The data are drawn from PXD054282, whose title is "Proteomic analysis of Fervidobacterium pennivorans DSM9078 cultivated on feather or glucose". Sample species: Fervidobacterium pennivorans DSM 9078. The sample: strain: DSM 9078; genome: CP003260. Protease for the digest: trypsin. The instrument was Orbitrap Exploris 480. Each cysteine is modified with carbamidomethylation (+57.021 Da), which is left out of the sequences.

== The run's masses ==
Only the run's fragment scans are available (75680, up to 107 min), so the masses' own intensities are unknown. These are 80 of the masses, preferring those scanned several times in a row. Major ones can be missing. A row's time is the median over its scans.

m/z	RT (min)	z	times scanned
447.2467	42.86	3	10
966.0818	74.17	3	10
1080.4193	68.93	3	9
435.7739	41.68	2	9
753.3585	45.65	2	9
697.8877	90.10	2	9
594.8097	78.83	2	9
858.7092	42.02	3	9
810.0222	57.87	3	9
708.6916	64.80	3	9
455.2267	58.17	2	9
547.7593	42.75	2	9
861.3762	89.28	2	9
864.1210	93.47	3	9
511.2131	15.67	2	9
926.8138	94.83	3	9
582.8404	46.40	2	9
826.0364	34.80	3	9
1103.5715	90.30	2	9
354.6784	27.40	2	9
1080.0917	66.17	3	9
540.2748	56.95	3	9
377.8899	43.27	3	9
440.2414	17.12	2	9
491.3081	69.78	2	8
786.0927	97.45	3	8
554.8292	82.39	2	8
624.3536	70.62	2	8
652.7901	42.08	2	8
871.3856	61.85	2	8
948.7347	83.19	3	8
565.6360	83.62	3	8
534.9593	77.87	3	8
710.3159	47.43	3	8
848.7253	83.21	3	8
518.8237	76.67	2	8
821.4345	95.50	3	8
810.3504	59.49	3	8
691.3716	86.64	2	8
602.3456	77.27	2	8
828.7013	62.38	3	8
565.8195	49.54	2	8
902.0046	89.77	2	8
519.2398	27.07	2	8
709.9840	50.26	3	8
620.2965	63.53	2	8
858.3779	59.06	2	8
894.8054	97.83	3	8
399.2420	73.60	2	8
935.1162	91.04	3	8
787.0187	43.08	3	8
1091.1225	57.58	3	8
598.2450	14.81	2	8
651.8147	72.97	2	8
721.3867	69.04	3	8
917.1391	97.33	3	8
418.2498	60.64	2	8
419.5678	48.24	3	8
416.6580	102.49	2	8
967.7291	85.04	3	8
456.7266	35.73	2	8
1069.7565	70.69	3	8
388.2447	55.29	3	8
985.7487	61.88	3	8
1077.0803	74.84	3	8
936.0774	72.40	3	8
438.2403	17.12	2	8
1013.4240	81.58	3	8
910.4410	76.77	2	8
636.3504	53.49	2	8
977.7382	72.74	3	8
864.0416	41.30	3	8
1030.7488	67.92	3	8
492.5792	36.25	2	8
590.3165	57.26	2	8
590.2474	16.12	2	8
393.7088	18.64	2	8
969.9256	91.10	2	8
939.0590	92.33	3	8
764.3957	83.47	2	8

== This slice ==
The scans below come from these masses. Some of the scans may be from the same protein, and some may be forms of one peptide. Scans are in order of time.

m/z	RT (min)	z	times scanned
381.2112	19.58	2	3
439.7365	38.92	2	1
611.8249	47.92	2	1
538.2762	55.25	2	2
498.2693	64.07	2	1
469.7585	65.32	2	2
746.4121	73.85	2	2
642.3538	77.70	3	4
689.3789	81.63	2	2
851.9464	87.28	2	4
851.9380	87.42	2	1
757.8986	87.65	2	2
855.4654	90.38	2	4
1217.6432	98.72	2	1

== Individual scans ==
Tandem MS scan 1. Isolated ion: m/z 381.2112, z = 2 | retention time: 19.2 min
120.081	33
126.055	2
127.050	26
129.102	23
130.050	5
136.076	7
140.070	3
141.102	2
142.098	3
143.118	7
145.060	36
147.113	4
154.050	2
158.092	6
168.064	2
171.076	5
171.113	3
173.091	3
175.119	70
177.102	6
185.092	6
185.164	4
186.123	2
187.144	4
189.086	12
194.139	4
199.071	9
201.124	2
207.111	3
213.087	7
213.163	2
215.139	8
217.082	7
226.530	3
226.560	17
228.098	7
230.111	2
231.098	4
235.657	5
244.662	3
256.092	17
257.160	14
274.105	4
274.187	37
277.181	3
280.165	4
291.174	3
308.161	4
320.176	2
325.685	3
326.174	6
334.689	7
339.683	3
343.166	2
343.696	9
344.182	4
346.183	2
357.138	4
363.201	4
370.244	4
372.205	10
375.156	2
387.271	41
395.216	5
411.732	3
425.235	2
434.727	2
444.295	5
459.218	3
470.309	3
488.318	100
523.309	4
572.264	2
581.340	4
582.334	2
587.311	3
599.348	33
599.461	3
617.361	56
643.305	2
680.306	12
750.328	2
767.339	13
Putative IDs: {"GSETLVR": "98%"}
Source protein: 8-amino-7-ketopelargonate synthase (Ferpe_1636, H9UDV1)
Interpreted peaks: 127.05: b2-18, 145.06: b2, 158.09: y1-17, 175.12: y1, 187.14: TL-28 internal, 189.09: SE-28 internal, 199.07: SE-18 internal, 213.09: ET-18 internal, 215.14: TL internal, 217.08: SE internal, 231.10: ET internal, 235.66: y4-18(2+), 244.66: y4(2+), 256.09: b3-18, 257.16: y2-17, 274.11: b3, 274.19: y2, 343.70: y6-18(2+), 344.18: ETL internal, 357.14: b4-18, 370.24: y3-17, 372.21: precursor-18(2+), 387.27: y3, 470.31: y4-18, 488.32: y4, 599.35: y5-18, 617.36: y5

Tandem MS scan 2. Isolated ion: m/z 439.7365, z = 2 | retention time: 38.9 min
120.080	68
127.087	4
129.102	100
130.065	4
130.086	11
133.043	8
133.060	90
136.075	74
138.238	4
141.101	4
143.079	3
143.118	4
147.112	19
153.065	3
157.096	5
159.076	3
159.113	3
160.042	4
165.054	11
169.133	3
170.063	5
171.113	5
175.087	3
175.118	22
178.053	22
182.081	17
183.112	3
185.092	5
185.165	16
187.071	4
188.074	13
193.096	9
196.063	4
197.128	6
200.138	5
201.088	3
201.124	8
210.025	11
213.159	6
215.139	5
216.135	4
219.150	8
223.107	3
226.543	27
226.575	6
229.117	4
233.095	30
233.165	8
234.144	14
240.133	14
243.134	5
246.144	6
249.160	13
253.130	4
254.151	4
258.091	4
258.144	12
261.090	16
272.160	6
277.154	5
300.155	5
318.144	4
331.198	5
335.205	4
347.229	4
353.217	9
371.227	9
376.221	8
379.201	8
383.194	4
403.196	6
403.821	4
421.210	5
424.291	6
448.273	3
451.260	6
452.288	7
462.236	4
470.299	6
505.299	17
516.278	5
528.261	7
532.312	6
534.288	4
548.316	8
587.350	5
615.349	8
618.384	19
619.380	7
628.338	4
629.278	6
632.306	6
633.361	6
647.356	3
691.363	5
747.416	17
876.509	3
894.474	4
Putative IDs: {"MEIGTLSK": "99%"}
Source protein: 8-amino-7-ketopelargonate synthase (Ferpe_1636, H9UDV1)
Interpreted peaks: 129.10: y1-18, 130.09: y1-17, 147.11: y1, 216.14: y2-18, 233.10: a2, 234.14: y2, 261.09: b2, 347.23: y3, 448.27: y4, 505.30: y5, 618.38: y6, 747.42: y7

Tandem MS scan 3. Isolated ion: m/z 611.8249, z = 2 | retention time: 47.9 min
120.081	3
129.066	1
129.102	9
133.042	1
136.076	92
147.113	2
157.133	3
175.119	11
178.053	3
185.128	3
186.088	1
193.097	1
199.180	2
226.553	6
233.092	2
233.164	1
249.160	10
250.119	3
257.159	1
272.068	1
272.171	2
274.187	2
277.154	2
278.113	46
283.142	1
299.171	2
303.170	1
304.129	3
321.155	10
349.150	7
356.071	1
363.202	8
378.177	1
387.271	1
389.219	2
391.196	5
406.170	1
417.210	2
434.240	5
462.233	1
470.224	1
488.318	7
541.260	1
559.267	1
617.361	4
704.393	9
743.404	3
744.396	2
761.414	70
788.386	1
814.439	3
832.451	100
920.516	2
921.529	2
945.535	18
Relative to scan 1, the neutral mass is about 461.23 Da heavier. Recurring here: that scan's y1, y2, y3, y4 and y5.
Putative IDs: {"GGYIAGSETLVR": "99%"}
Source protein: 8-amino-7-ketopelargonate synthase (Ferpe_1636, H9UDV1)
Interpreted peaks: 129.07: AG internal, 136.08: Y immonium, 157.13: IA-28 internal, 175.12: y1, 185.13: IA internal, 249.16: YI-28 internal, 250.12: a3, 257.16: y2-17, 274.19: y2, 277.15: YI internal, 278.11: b3, 363.20: a4, 387.27: y3, 391.20: b4, 434.24: a5, 462.23: b5, 488.32: y4, 617.36: y5, 704.39: y6, 743.40: y7-18, 761.41: y7, 814.44: y8-18, 832.45: y8, 945.54: y9

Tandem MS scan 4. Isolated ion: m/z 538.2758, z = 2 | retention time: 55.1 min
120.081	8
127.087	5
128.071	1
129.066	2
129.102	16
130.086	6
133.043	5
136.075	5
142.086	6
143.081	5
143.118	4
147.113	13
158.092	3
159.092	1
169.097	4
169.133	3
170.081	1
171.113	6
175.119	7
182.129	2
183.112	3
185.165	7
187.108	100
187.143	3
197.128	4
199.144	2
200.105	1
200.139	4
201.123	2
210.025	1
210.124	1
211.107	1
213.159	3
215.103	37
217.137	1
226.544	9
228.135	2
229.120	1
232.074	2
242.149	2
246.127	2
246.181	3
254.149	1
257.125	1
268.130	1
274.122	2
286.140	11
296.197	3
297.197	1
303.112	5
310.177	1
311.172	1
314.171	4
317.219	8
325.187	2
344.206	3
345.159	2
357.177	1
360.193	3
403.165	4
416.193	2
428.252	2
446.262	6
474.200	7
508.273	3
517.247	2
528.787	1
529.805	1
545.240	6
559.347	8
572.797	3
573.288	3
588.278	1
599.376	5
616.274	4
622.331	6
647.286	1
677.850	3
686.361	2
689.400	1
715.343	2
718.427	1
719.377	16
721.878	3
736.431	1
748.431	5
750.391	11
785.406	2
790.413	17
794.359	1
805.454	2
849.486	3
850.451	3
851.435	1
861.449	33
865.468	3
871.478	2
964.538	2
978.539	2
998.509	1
Putative IDs: {"DVAACLEAVK": "99%"}
Source protein: 8-amino-7-ketopelargonate synthase (Ferpe_1636, H9UDV1)
Interpreted peaks: 129.10: y1-18, 130.09: y1-17, 133.04: C(cam) immonium, 143.08: AA internal, 143.12: VA-28 internal, 147.11: y1, 171.11: VA internal, 187.11: a2, 215.10: b2, 232.07: AC internal, 242.15: VAA internal, 246.13: CL-28 internal, 246.18: y2, 268.13: b3-18, 274.12: CL internal, 286.14: b3, 303.11: AAC internal, 314.17: LEA internal, 317.22: y3, 345.16: ACL internal, 357.18: b4, 360.19: y6(2+), 403.17: CLE internal, 416.19: AACL internal, 428.25: y4-18, 446.26: y4, 474.20: ACLE internal, 559.35: y5, 719.38: y6, 790.41: y7, 861.45: y8

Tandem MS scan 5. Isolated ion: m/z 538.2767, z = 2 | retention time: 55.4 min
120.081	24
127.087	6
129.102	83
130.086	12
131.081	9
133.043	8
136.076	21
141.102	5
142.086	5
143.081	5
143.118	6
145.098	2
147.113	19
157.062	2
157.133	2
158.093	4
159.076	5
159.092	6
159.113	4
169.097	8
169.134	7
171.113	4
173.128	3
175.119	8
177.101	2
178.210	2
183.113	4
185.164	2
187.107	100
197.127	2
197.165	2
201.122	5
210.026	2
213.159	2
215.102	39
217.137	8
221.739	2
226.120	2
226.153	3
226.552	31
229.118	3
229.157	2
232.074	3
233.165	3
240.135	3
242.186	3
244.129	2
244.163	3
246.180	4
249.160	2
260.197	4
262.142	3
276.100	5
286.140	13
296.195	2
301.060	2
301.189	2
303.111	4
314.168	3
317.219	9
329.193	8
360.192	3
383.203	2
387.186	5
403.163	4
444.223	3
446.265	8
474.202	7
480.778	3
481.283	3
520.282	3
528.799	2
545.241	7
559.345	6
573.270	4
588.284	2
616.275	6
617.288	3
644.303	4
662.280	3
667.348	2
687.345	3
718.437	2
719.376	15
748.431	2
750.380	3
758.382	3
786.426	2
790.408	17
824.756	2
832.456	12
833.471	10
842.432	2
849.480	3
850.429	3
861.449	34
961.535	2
Same precursor as scan 4 and at about the same time. Recurring here: that scan's y2, y3, y4, y5, y6, y6(2+), y7 and y8.
Putative IDs: {"DVAACLEAVK": "99%"}
Source protein: 8-amino-7-ketopelargonate synthase (Ferpe_1636, H9UDV1)
Interpreted peaks: 129.10: y1-18, 130.09: y1-17, 133.04: C(cam) immonium, 147.11: y1, 187.11: a2, 215.10: b2, 229.16: y2-17, 246.18: y2, 286.14: b3, 303.11: AAC internal, 317.22: y3, 360.19: y6(2+), 403.16: CLE internal, 446.27: y4, 474.20: ACLE internal, 559.35: y5, 719.38: y6, 790.41: y7, 861.45: y8

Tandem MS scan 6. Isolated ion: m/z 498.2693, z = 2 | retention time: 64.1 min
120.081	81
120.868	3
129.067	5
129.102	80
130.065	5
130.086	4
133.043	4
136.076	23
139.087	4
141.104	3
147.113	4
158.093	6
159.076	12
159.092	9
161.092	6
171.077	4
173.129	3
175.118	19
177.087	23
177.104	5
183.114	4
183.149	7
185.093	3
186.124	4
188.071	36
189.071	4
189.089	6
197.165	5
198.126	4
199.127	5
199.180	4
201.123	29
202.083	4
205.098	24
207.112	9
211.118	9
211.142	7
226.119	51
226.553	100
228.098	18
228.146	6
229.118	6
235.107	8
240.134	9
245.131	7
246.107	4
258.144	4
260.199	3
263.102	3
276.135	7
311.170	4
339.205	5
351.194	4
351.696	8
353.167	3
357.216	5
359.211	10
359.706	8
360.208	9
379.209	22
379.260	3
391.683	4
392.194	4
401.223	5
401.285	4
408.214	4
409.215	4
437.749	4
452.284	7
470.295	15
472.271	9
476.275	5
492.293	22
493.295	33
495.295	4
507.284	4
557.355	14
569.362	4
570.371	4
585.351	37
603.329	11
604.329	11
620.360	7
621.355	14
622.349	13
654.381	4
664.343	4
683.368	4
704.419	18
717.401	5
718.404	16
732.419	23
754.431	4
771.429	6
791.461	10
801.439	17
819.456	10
Putative IDs: {"ARPFLFSTG": "98%"}
Source protein: 8-amino-7-ketopelargonate synthase (Ferpe_1636, H9UDV1)
Interpreted peaks: 120.08: F immonium, 159.08: y2-18, 177.09: y2, 211.12: b2-17, 228.15: b2, 246.11: y3-18, 401.22: b7-18(2+), 472.27: b4, 557.36: a5, 585.35: b5, 732.42: b6, 791.46: a7, 801.44: b7-18, 819.46: b7

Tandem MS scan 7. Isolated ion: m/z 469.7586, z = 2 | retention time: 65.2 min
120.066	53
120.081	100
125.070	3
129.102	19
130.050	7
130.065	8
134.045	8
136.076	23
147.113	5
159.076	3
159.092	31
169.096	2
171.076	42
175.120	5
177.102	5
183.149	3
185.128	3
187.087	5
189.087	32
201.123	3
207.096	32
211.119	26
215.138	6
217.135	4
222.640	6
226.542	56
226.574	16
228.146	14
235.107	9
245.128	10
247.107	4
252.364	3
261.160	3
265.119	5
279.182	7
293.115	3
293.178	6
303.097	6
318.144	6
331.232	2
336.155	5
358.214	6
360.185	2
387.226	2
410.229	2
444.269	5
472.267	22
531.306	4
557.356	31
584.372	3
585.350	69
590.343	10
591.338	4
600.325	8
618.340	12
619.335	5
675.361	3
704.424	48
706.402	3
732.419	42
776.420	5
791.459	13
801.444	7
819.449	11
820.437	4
Against scan 6, the neutral mass is about 57.02 Da lighter. Shared peaks include scan 6's b2, b4, b5, b6 and b7. Shifted by that mass: that scan's y2 to 120.07 (y1 here).
Putative IDs: {"ARPFLFST": "95%"}
Source protein: 8-amino-7-ketopelargonate synthase (Ferpe_1636, H9UDV1)
Interpreted peaks: 120.07: y1, 120.08: F immonium, 189.09: y2-18, 207.10: y2, 211.12: b2-17, 217.14: PF-28 internal, 228.15: b2, 235.11: FS internal, 245.13: PF internal, 261.16: FL internal, 293.18: b5(2+), 336.16: y3-18, 358.21: PFL internal, 410.23: b7(2+), 444.27: a4, 472.27: b4, 557.36: a5, 585.35: b5, 704.42: a6, 732.42: b6, 791.46: a7, 801.44: b7-18, 819.45: b7

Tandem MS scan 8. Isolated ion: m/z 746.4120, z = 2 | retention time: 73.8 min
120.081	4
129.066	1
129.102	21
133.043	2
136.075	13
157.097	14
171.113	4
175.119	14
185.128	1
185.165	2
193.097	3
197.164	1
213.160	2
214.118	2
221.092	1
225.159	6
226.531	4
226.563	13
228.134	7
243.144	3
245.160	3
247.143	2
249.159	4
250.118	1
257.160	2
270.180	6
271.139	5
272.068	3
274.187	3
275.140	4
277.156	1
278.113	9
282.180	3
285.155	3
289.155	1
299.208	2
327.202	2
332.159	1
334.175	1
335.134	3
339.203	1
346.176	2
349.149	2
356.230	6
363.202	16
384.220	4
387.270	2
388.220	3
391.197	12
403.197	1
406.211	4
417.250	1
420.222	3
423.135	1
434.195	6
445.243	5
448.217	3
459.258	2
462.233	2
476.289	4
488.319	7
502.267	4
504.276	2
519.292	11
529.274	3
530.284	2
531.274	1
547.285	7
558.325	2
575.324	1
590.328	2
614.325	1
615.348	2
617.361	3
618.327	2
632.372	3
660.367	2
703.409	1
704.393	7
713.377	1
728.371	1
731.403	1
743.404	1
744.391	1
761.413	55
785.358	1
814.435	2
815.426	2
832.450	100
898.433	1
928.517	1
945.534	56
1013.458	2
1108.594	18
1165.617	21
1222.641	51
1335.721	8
Against scan 3, the neutral mass is about 269.17 Da heavier. Recurring here: scan 3's y2, y3, y4, y5, y6, y7, y8 and y9. Moved by the same mass: scan 3's b3 to 547.29 (b6 here), b4 to 660.37 (b7 here), b5 to 731.40 (b8 here).
Putative IDs: {"GVLGGYIAGSETLVR": "99%"}
Source protein: 8-amino-7-ketopelargonate synthase (Ferpe_1636, H9UDV1)
Interpreted peaks: 129.07: AG internal, 129.10: a2, 136.08: Y immonium, 157.10: b2, 171.11: LG internal, 175.12: y1, 185.13: IA internal, 185.17: VL-28 internal, 193.10: GY-28 internal, 213.16: VL internal, 221.09: GY internal, 228.13: LGG internal, 249.16: YI-28 internal, 257.16: y2-17, 270.18: b3, 274.19: y2, 277.16: YI internal, 278.11: GGY internal, 299.21: a4, 327.20: b4, 334.18: GYI internal, 356.23: a5, 384.22: b5, 387.27: y3, 391.20: LGGY internal, 488.32: y4, 519.29: a6, 529.27: b6-18, 547.29: b6, 617.36: y5, 632.37: a7, 660.37: b7, 703.41: a8, 704.39: y6, 731.40: b8, 743.40: y7-18, 744.39: y7-17, 761.41: y7, 814.44: y8-18, 815.43: y8-17, 832.45: y8, 945.53: y9, 1108.59: y10, 1165.62: y11, 1222.64: y12, 1335.72: y13

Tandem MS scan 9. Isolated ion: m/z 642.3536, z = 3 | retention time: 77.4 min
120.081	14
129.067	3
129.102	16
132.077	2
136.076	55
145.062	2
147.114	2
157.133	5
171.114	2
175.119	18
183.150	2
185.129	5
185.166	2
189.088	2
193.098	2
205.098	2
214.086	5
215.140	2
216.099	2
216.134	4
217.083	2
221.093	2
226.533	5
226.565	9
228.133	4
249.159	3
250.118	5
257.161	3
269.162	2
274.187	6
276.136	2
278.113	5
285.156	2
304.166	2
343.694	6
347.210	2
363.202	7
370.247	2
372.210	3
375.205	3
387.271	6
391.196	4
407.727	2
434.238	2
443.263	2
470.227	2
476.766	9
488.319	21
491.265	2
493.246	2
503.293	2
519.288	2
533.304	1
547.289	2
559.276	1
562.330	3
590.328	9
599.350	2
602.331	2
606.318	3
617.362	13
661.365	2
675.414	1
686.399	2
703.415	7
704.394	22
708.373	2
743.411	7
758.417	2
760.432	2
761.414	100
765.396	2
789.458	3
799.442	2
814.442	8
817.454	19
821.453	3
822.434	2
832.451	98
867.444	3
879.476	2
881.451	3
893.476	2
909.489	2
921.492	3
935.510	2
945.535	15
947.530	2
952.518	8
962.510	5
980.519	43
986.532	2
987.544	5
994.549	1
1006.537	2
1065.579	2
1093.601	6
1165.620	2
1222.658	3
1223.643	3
Compared with scan 8, this peptide measures about 433.23 Da heavier. Recurring here: scan 8's y3, y4, y5, y6, y7, y8, y9 and y11. Shifted by that mass: scan 8's b2 to 590.33 (b6 here), b3 to 703.42 (b7 here), b4 to 760.43 (b8 here), b5 to 817.45 (b9 here), b6 to 980.52 (b10 here).
Putative IDs: {"SKAFGVLGGYIAGSETLVR": "99%"}
Source protein: 8-amino-7-ketopelargonate synthase (Ferpe_1636, H9UDV1)
Interpreted peaks: 120.08: F immonium, 129.07: AG internal, 136.08: Y immonium, 145.06: GS internal, 157.13: IA-28 internal, 171.11: LG internal, 175.12: y1, 185.13: IA internal, 189.09: SE-28 internal, 193.10: GY-28 internal, 205.10: FG internal, 215.14: TL internal, 216.10: AGS internal, 216.13: b2, 217.08: SE internal, 221.09: GY internal, 228.13: LGG internal, 257.16: y2-17, 269.16: b3-18, 274.19: y2, 276.14: AFG internal, 278.11: GGY internal, 304.17: FGV internal, 343.69: b7-17(2+), 347.21: KAF internal, 370.25: y3-17, 372.21: b8-17(2+), 375.21: AFGV internal, 387.27: y3, 391.20: LGGY internal, 407.73: y8-18(2+), 434.24: b4, 488.32: y4, 491.27: b5, 562.33: a6, 590.33: b6, 599.35: y5-18, 602.33: b13-18(2+), 617.36: y5, 675.41: a7, 703.42: b7, 704.39: y6, 743.41: b8-17, 760.43: b8, 761.41: y7, 789.46: a9, 799.44: b9-18, 814.44: y8-18, 817.45: b9, 832.45: y8, 945.54: y9, 952.52: a10, 962.51: b10-18, 980.52: b10, 1093.60: b11, 1165.62: y11

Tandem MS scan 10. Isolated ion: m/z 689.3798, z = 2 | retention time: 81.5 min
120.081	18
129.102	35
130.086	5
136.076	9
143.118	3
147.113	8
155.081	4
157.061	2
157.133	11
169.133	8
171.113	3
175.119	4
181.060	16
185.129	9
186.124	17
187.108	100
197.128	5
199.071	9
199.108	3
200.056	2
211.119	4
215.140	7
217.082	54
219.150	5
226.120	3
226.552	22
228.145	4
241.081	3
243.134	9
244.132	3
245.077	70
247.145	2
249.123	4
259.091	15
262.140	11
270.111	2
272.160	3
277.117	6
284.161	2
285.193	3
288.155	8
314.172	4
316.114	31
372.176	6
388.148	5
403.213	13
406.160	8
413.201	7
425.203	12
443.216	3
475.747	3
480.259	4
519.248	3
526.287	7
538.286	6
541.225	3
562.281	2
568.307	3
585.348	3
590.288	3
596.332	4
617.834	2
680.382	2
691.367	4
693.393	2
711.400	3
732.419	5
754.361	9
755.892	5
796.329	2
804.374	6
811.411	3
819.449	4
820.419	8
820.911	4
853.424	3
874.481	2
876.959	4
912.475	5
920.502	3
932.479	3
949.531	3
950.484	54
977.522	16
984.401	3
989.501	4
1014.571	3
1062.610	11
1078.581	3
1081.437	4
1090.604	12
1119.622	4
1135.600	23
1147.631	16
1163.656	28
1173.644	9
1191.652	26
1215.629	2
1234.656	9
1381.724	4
Relative to scan 6, the neutral mass is about 382.22 Da heavier. Recurring here: that scan's b2, b5, b6 and b7.
Putative IDs: {"ARPFLFSTGLTPA": "99%"}
Source protein: 8-amino-7-ketopelargonate synthase (Ferpe_1636, H9UDV1)
Interpreted peaks: 120.08: F immonium, 187.11: y2, 211.12: b2-17, 228.15: b2, 272.16: TGL internal, 288.16: y3, 480.26: b9-18(2+), 585.35: b5, 596.33: b11(2+), 732.42: b6, 819.45: b7, 920.50: b8, 949.53: a9, 977.52: b9, 1062.61: a10, 1090.60: b10, 1163.66: a11, 1173.64: b11-18, 1191.65: b11

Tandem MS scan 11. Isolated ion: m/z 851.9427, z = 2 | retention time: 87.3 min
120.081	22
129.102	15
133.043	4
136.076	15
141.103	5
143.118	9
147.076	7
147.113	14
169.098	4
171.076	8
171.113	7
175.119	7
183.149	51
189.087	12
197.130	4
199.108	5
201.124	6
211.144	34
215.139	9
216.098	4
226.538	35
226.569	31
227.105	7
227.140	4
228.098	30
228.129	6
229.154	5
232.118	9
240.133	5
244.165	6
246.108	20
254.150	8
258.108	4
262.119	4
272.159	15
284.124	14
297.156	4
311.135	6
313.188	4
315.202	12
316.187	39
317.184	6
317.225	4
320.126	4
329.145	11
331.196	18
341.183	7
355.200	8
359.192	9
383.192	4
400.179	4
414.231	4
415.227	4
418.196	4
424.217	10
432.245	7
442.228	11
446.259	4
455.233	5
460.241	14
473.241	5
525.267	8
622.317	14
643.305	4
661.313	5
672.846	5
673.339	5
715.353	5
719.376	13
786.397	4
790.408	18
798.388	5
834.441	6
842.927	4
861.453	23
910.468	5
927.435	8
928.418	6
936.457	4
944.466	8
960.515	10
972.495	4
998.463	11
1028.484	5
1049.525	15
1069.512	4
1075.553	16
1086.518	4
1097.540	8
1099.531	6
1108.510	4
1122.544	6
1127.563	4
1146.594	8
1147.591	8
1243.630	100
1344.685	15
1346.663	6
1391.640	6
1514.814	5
Relative to scan 5, the neutral mass is about 627.33 Da heavier. The peaks in common include scan 5's y1, y4, y6, y7 and y8.
Putative IDs: {"STGLTPADVAACLEAVK": "90%"}
Source protein: 8-amino-7-ketopelargonate synthase (Ferpe_1636, H9UDV1)
Interpreted peaks: 129.10: y1-18, 133.04: C(cam) immonium, 147.11: y1, 171.08: b2-18, 189.09: b2, 228.10: b3-18, 229.15: y2-17, 246.11: b3, 254.15: TGL-18 internal, 272.16: TGL internal, 284.12: PAD internal, 331.20: a4, 341.18: b4-18, 359.19: b4, 383.19: PADV internal, 432.25: a5, 442.23: b5-18, 446.26: y4, 460.24: b5, 525.27: PADVAA internal, 622.32: y12(2+), 672.85: y13(2+), 719.38: y6, 790.41: y7, 842.93: precursor-18(2+), 861.45: y8, 960.52: y9, 1075.55: y10, 1146.59: y11, 1147.59: y11+i, 1243.63: y12, 1344.69: y13, 1514.81: y15

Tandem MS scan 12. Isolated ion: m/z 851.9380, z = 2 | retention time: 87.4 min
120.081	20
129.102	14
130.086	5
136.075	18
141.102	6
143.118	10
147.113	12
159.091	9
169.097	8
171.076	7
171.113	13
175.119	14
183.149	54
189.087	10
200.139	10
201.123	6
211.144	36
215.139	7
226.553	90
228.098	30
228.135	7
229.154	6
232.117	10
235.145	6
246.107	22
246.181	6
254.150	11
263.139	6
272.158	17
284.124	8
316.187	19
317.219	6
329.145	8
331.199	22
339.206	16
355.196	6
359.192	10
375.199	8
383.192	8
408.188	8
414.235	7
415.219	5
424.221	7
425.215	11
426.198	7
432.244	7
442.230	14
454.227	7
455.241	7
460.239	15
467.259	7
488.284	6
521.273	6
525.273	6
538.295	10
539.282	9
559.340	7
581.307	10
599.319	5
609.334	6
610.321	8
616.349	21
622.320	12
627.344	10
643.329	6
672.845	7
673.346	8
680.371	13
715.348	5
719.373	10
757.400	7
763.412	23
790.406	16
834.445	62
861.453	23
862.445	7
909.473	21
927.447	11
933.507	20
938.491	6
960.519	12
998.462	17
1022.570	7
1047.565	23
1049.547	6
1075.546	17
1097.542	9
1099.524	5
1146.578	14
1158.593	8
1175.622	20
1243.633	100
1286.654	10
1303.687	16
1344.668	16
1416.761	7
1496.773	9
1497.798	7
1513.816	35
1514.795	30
Same precursor as scan 11 and at about the same time. Shared peaks include scan 11's y9, y10, y11, y12, y12(2+), y13, y13(2+) and y15.
Putative IDs: {"STGLTPADVAACLEAVK": "99%"}
Source protein: 8-amino-7-ketopelargonate synthase (Ferpe_1636, H9UDV1)
Interpreted peaks: 129.10: y1-18, 130.09: y1-17, 147.11: y1, 171.08: b2-18, 189.09: b2, 228.10: b3-18, 229.15: y2-17, 246.11: b3, 246.18: y2, 254.15: TGL-18 internal, 272.16: TGL internal, 284.12: PAD internal, 317.22: y3, 331.20: a4, 359.19: b4, 383.19: PADV internal, 432.24: a5, 442.23: b5-18, 454.23: PADVA internal, 460.24: b5, 539.28: b6-18, 559.34: y5, 610.32: b7-18, 622.32: y12(2+), 672.85: y13(2+), 673.35: y13(2+)+i, 719.37: y6, 790.41: y7, 861.45: y8, 960.52: y9, 1075.55: y10, 1146.58: y11, 1243.63: y12, 1344.67: y13, 1496.77: y15-18, 1514.80: y15

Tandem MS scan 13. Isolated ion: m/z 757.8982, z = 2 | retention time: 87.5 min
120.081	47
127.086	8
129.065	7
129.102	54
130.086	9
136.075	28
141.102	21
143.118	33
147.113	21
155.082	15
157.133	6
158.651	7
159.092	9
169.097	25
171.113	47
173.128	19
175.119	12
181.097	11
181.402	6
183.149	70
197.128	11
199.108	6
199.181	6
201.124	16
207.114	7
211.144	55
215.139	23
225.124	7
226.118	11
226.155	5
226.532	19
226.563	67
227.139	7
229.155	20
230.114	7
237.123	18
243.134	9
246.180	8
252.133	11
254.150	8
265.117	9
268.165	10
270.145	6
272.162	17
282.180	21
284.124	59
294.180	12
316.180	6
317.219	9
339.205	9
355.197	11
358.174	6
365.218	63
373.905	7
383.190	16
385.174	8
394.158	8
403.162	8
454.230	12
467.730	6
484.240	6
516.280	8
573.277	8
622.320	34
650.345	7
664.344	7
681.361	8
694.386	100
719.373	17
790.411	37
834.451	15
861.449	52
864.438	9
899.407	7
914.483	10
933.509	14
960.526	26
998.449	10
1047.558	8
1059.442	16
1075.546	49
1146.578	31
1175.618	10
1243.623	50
Compared with scan 12, this peptide measures about 188.08 Da lighter. The peaks in common include scan 12's y6, y7, y8, y9, y10, y11, y12 and y12(2+). Moved by the same mass: that scan's b4 to 171.11 (b2 here), b5 to 272.16 (b3 here).
Putative IDs: {"GLTPADVAACLEAVK": "99%"}
Source protein: 8-amino-7-ketopelargonate synthase (Ferpe_1636, H9UDV1)
Interpreted peaks: 129.10: y1-18, 130.09: y1-17, 143.12: a2, 147.11: y1, 171.11: b2, 229.16: y2-17, 246.18: y2, 252.13: TPA-18 internal, 254.15: b3-18, 270.15: TPA internal, 272.16: b3, 284.12: PAD internal, 317.22: y3, 383.19: PADV internal, 385.17: TPAD internal, 403.16: CLE internal, 454.23: PADVA internal, 622.32: y12(2+), 719.37: y6, 790.41: y7, 861.45: y8, 960.53: y9, 1075.55: y10, 1146.58: y11, 1243.62: y12

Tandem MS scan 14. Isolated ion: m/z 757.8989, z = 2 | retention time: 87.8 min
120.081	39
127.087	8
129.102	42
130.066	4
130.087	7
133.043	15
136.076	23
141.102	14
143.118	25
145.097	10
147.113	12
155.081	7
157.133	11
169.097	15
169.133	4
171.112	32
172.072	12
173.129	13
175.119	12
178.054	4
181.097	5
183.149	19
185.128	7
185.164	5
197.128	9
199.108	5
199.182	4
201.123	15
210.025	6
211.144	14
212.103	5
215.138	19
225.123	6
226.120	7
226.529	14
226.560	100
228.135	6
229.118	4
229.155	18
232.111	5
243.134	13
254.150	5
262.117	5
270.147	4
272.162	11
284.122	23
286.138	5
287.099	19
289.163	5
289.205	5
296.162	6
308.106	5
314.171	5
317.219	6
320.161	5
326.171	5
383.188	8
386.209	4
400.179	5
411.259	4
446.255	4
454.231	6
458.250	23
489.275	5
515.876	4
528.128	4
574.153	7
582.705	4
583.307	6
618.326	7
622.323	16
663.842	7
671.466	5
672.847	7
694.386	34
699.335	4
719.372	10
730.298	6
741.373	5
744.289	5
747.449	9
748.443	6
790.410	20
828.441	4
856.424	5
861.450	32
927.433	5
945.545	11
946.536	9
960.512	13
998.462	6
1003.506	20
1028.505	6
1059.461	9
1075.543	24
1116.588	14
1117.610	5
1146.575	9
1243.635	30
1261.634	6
Same precursor as scan 13 and at about the same time. Recurring here: that scan's y6, y7, y8, y9, y10, y11, y12 and y12(2+).
Putative IDs: {"GLTPADVAACLEAVK": "99%"}
Source protein: 8-amino-7-ketopelargonate synthase (Ferpe_1636, H9UDV1)
Interpreted peaks: 129.10: y1-18, 130.09: y1-17, 133.04: C(cam) immonium, 143.12: a2, 147.11: y1, 171.11: b2, 229.16: y2-17, 254.15: b3-18, 270.15: TPA internal, 272.16: b3, 284.12: PAD internal, 286.14: ADV internal, 296.16: LEA-18 internal, 314.17: LEA internal, 317.22: y3, 446.26: y4, 454.23: PADVA internal, 622.32: y12(2+), 663.84: y13-18(2+), 672.85: y13(2+), 719.37: y6, 790.41: y7, 861.45: y8, 960.51: y9, 1075.54: y10, 1146.58: y11, 1243.64: y12

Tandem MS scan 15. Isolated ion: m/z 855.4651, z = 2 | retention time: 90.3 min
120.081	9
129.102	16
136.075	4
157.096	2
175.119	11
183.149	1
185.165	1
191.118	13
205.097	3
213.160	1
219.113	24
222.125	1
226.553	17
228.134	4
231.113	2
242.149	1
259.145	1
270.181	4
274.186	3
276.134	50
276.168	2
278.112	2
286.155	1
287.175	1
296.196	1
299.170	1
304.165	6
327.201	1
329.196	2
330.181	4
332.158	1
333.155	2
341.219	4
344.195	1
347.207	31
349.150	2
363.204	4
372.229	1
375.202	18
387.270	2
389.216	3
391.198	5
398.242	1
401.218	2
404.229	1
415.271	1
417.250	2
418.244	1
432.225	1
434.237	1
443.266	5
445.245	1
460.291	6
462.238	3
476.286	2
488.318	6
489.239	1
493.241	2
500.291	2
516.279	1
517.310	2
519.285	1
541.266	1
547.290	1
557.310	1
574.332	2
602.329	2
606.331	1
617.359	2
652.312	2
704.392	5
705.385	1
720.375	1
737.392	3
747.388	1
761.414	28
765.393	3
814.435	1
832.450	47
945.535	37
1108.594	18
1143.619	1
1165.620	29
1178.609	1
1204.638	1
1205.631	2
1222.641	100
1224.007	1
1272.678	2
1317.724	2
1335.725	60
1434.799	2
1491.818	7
Relative to scan 9, this peptide measures about 215.12 Da lighter. The peaks in common include that scan's y3, y4, y5, y6, y7, y8, y9 and y11. Moved by the same mass: scan 9's b4 to 219.11 (b2 here), b5 to 276.13 (b3 here), b6 to 375.20 (b4 here), b9 to 602.33 (b7 here), b10 to 765.39 (b8 here).
Putative IDs: {"AFGVLGGYIAGSETLVR": "99%"}
Source protein: 8-amino-7-ketopelargonate synthase (Ferpe_1636, H9UDV1)
Interpreted peaks: 120.08: F immonium, 129.10: GV-28 internal, 136.08: Y immonium, 157.10: GV internal, 175.12: y1, 185.17: VL-28 internal, 191.12: a2, 205.10: FG internal, 213.16: VL internal, 219.11: b2, 228.13: LGG internal, 242.15: IAG internal, 270.18: GVL internal, 274.19: y2, 276.13: b3, 278.11: GGY internal, 304.17: FGV internal, 327.20: GVLG internal, 347.21: a4, 375.20: b4, 387.27: y3, 391.20: LGGY internal, 417.25: FGVL internal, 488.32: y4, 574.33: a7, 602.33: b7, 617.36: y5, 704.39: y6, 747.39: b8-18, 761.41: y7, 765.39: b8, 814.44: y8-18, 832.45: y8, 945.54: y9, 1108.59: y10, 1165.62: y11, 1204.64: y12-18, 1205.63: y12-18+i, 1222.64: y12, 1317.72: y13-18, 1335.73: y13, 1434.80: y14, 1491.82: y15

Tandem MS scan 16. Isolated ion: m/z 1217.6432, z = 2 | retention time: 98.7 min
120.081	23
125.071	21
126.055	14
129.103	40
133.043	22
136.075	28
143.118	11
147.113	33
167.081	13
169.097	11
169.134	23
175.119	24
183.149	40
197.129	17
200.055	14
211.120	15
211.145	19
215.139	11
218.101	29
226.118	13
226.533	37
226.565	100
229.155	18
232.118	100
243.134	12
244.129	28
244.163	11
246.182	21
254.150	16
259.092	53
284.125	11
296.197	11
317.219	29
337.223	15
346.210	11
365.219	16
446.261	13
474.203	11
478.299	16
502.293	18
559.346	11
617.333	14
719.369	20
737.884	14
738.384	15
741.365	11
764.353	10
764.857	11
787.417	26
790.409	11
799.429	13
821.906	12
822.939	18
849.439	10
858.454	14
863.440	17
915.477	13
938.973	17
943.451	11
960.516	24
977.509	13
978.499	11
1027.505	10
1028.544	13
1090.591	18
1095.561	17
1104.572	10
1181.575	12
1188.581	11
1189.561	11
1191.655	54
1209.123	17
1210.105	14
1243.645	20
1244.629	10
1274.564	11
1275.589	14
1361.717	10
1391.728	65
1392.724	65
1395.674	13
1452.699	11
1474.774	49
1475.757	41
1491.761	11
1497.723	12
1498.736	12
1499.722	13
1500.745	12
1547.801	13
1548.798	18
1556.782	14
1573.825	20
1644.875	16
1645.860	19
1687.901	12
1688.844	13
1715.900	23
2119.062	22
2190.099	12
Relative to scan 11, this peptide measures about 731.40 Da heavier. Shared peaks include scan 11's y1, y4, y6, y7, y9 and y12. Shifted by that mass: scan 11's b3 to 977.51 (b9 here), b4 to 1090.59 (b10 here), b5 to 1191.66 (b11 here).
Putative IDs: {"ARPFLFSTGLTPADVAACLEAVK": "99%"}
Source protein: 8-amino-7-ketopelargonate synthase (Ferpe_1636, H9UDV1)
Interpreted peaks: 120.08: F immonium, 129.10: y1-18, 133.04: C(cam) immonium, 147.11: y1, 211.12: b2-17, 229.16: y2-17, 246.18: y2, 284.13: PAD internal, 317.22: y3, 446.26: y4, 474.20: ACLE internal, 559.35: y5, 719.37: y6, 737.88: b14(2+), 738.38: b14(2+)+i, 787.42: b15(2+), 790.41: y7, 799.43: y16-18(2+), 822.94: b16(2+), 849.44: b17-18(2+), 858.45: b17(2+), 960.52: y9, 977.51: b9, 1090.59: b10, 1095.56: y21-17(2+), 1191.66: b11, 1209.12: precursor-17(2+), 1243.65: y12, 1474.77: b14, 1556.78: b15-17, 1573.83: b15, 1644.88: b16, 1715.90: b17, 2190.10: y21-17

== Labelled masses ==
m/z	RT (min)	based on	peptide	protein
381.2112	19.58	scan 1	GSETLVR	8-amino-7-ketopelargonate synthase (H9UDV1)
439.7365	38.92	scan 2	MEIGTLSK	8-amino-7-ketopelargonate synthase (H9UDV1)
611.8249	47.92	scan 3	GGYIAGSETLVR	8-amino-7-ketopelargonate synthase (H9UDV1)
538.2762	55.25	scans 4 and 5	DVAACLEAVK	8-amino-7-ketopelargonate synthase (H9UDV1)
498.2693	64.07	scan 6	ARPFLFSTG	8-amino-7-ketopelargonate synthase (H9UDV1)
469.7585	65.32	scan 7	ARPFLFST	8-amino-7-ketopelargonate synthase (H9UDV1)
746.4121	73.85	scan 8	GVLGGYIAGSETLVR	8-amino-7-ketopelargonate synthase (H9UDV1)
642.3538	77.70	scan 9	SKAFGVLGGYIAGSETLVR	8-amino-7-ketopelargonate synthase (H9UDV1)
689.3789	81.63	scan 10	ARPFLFSTGLTPA	8-amino-7-ketopelargonate synthase (H9UDV1)
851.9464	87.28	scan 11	STGLTPADVAACLEAVK	8-amino-7-ketopelargonate synthase (H9UDV1)
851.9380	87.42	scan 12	STGLTPADVAACLEAVK	8-amino-7-ketopelargonate synthase (H9UDV1)
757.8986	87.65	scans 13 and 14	GLTPADVAACLEAVK	8-amino-7-ketopelargonate synthase (H9UDV1)
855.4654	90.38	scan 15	AFGVLGGYIAGSETLVR	8-amino-7-ketopelargonate synthase (H9UDV1)
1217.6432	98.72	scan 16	ARPFLFSTGLTPADVAACLEAVK	8-amino-7-ketopelargonate synthase (H9UDV1)

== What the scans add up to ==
- Scans 1, 2, 3, 4, 5, 6, 7, 8, 9, 10, 11, 12, 13, 14, 15 and 16: 13 peptides of 8-amino-7-ketopelargonate synthase (Ferpe_1636, H9UDV1). These scans cover residues 236-260 and 266-288 of its 395 residues.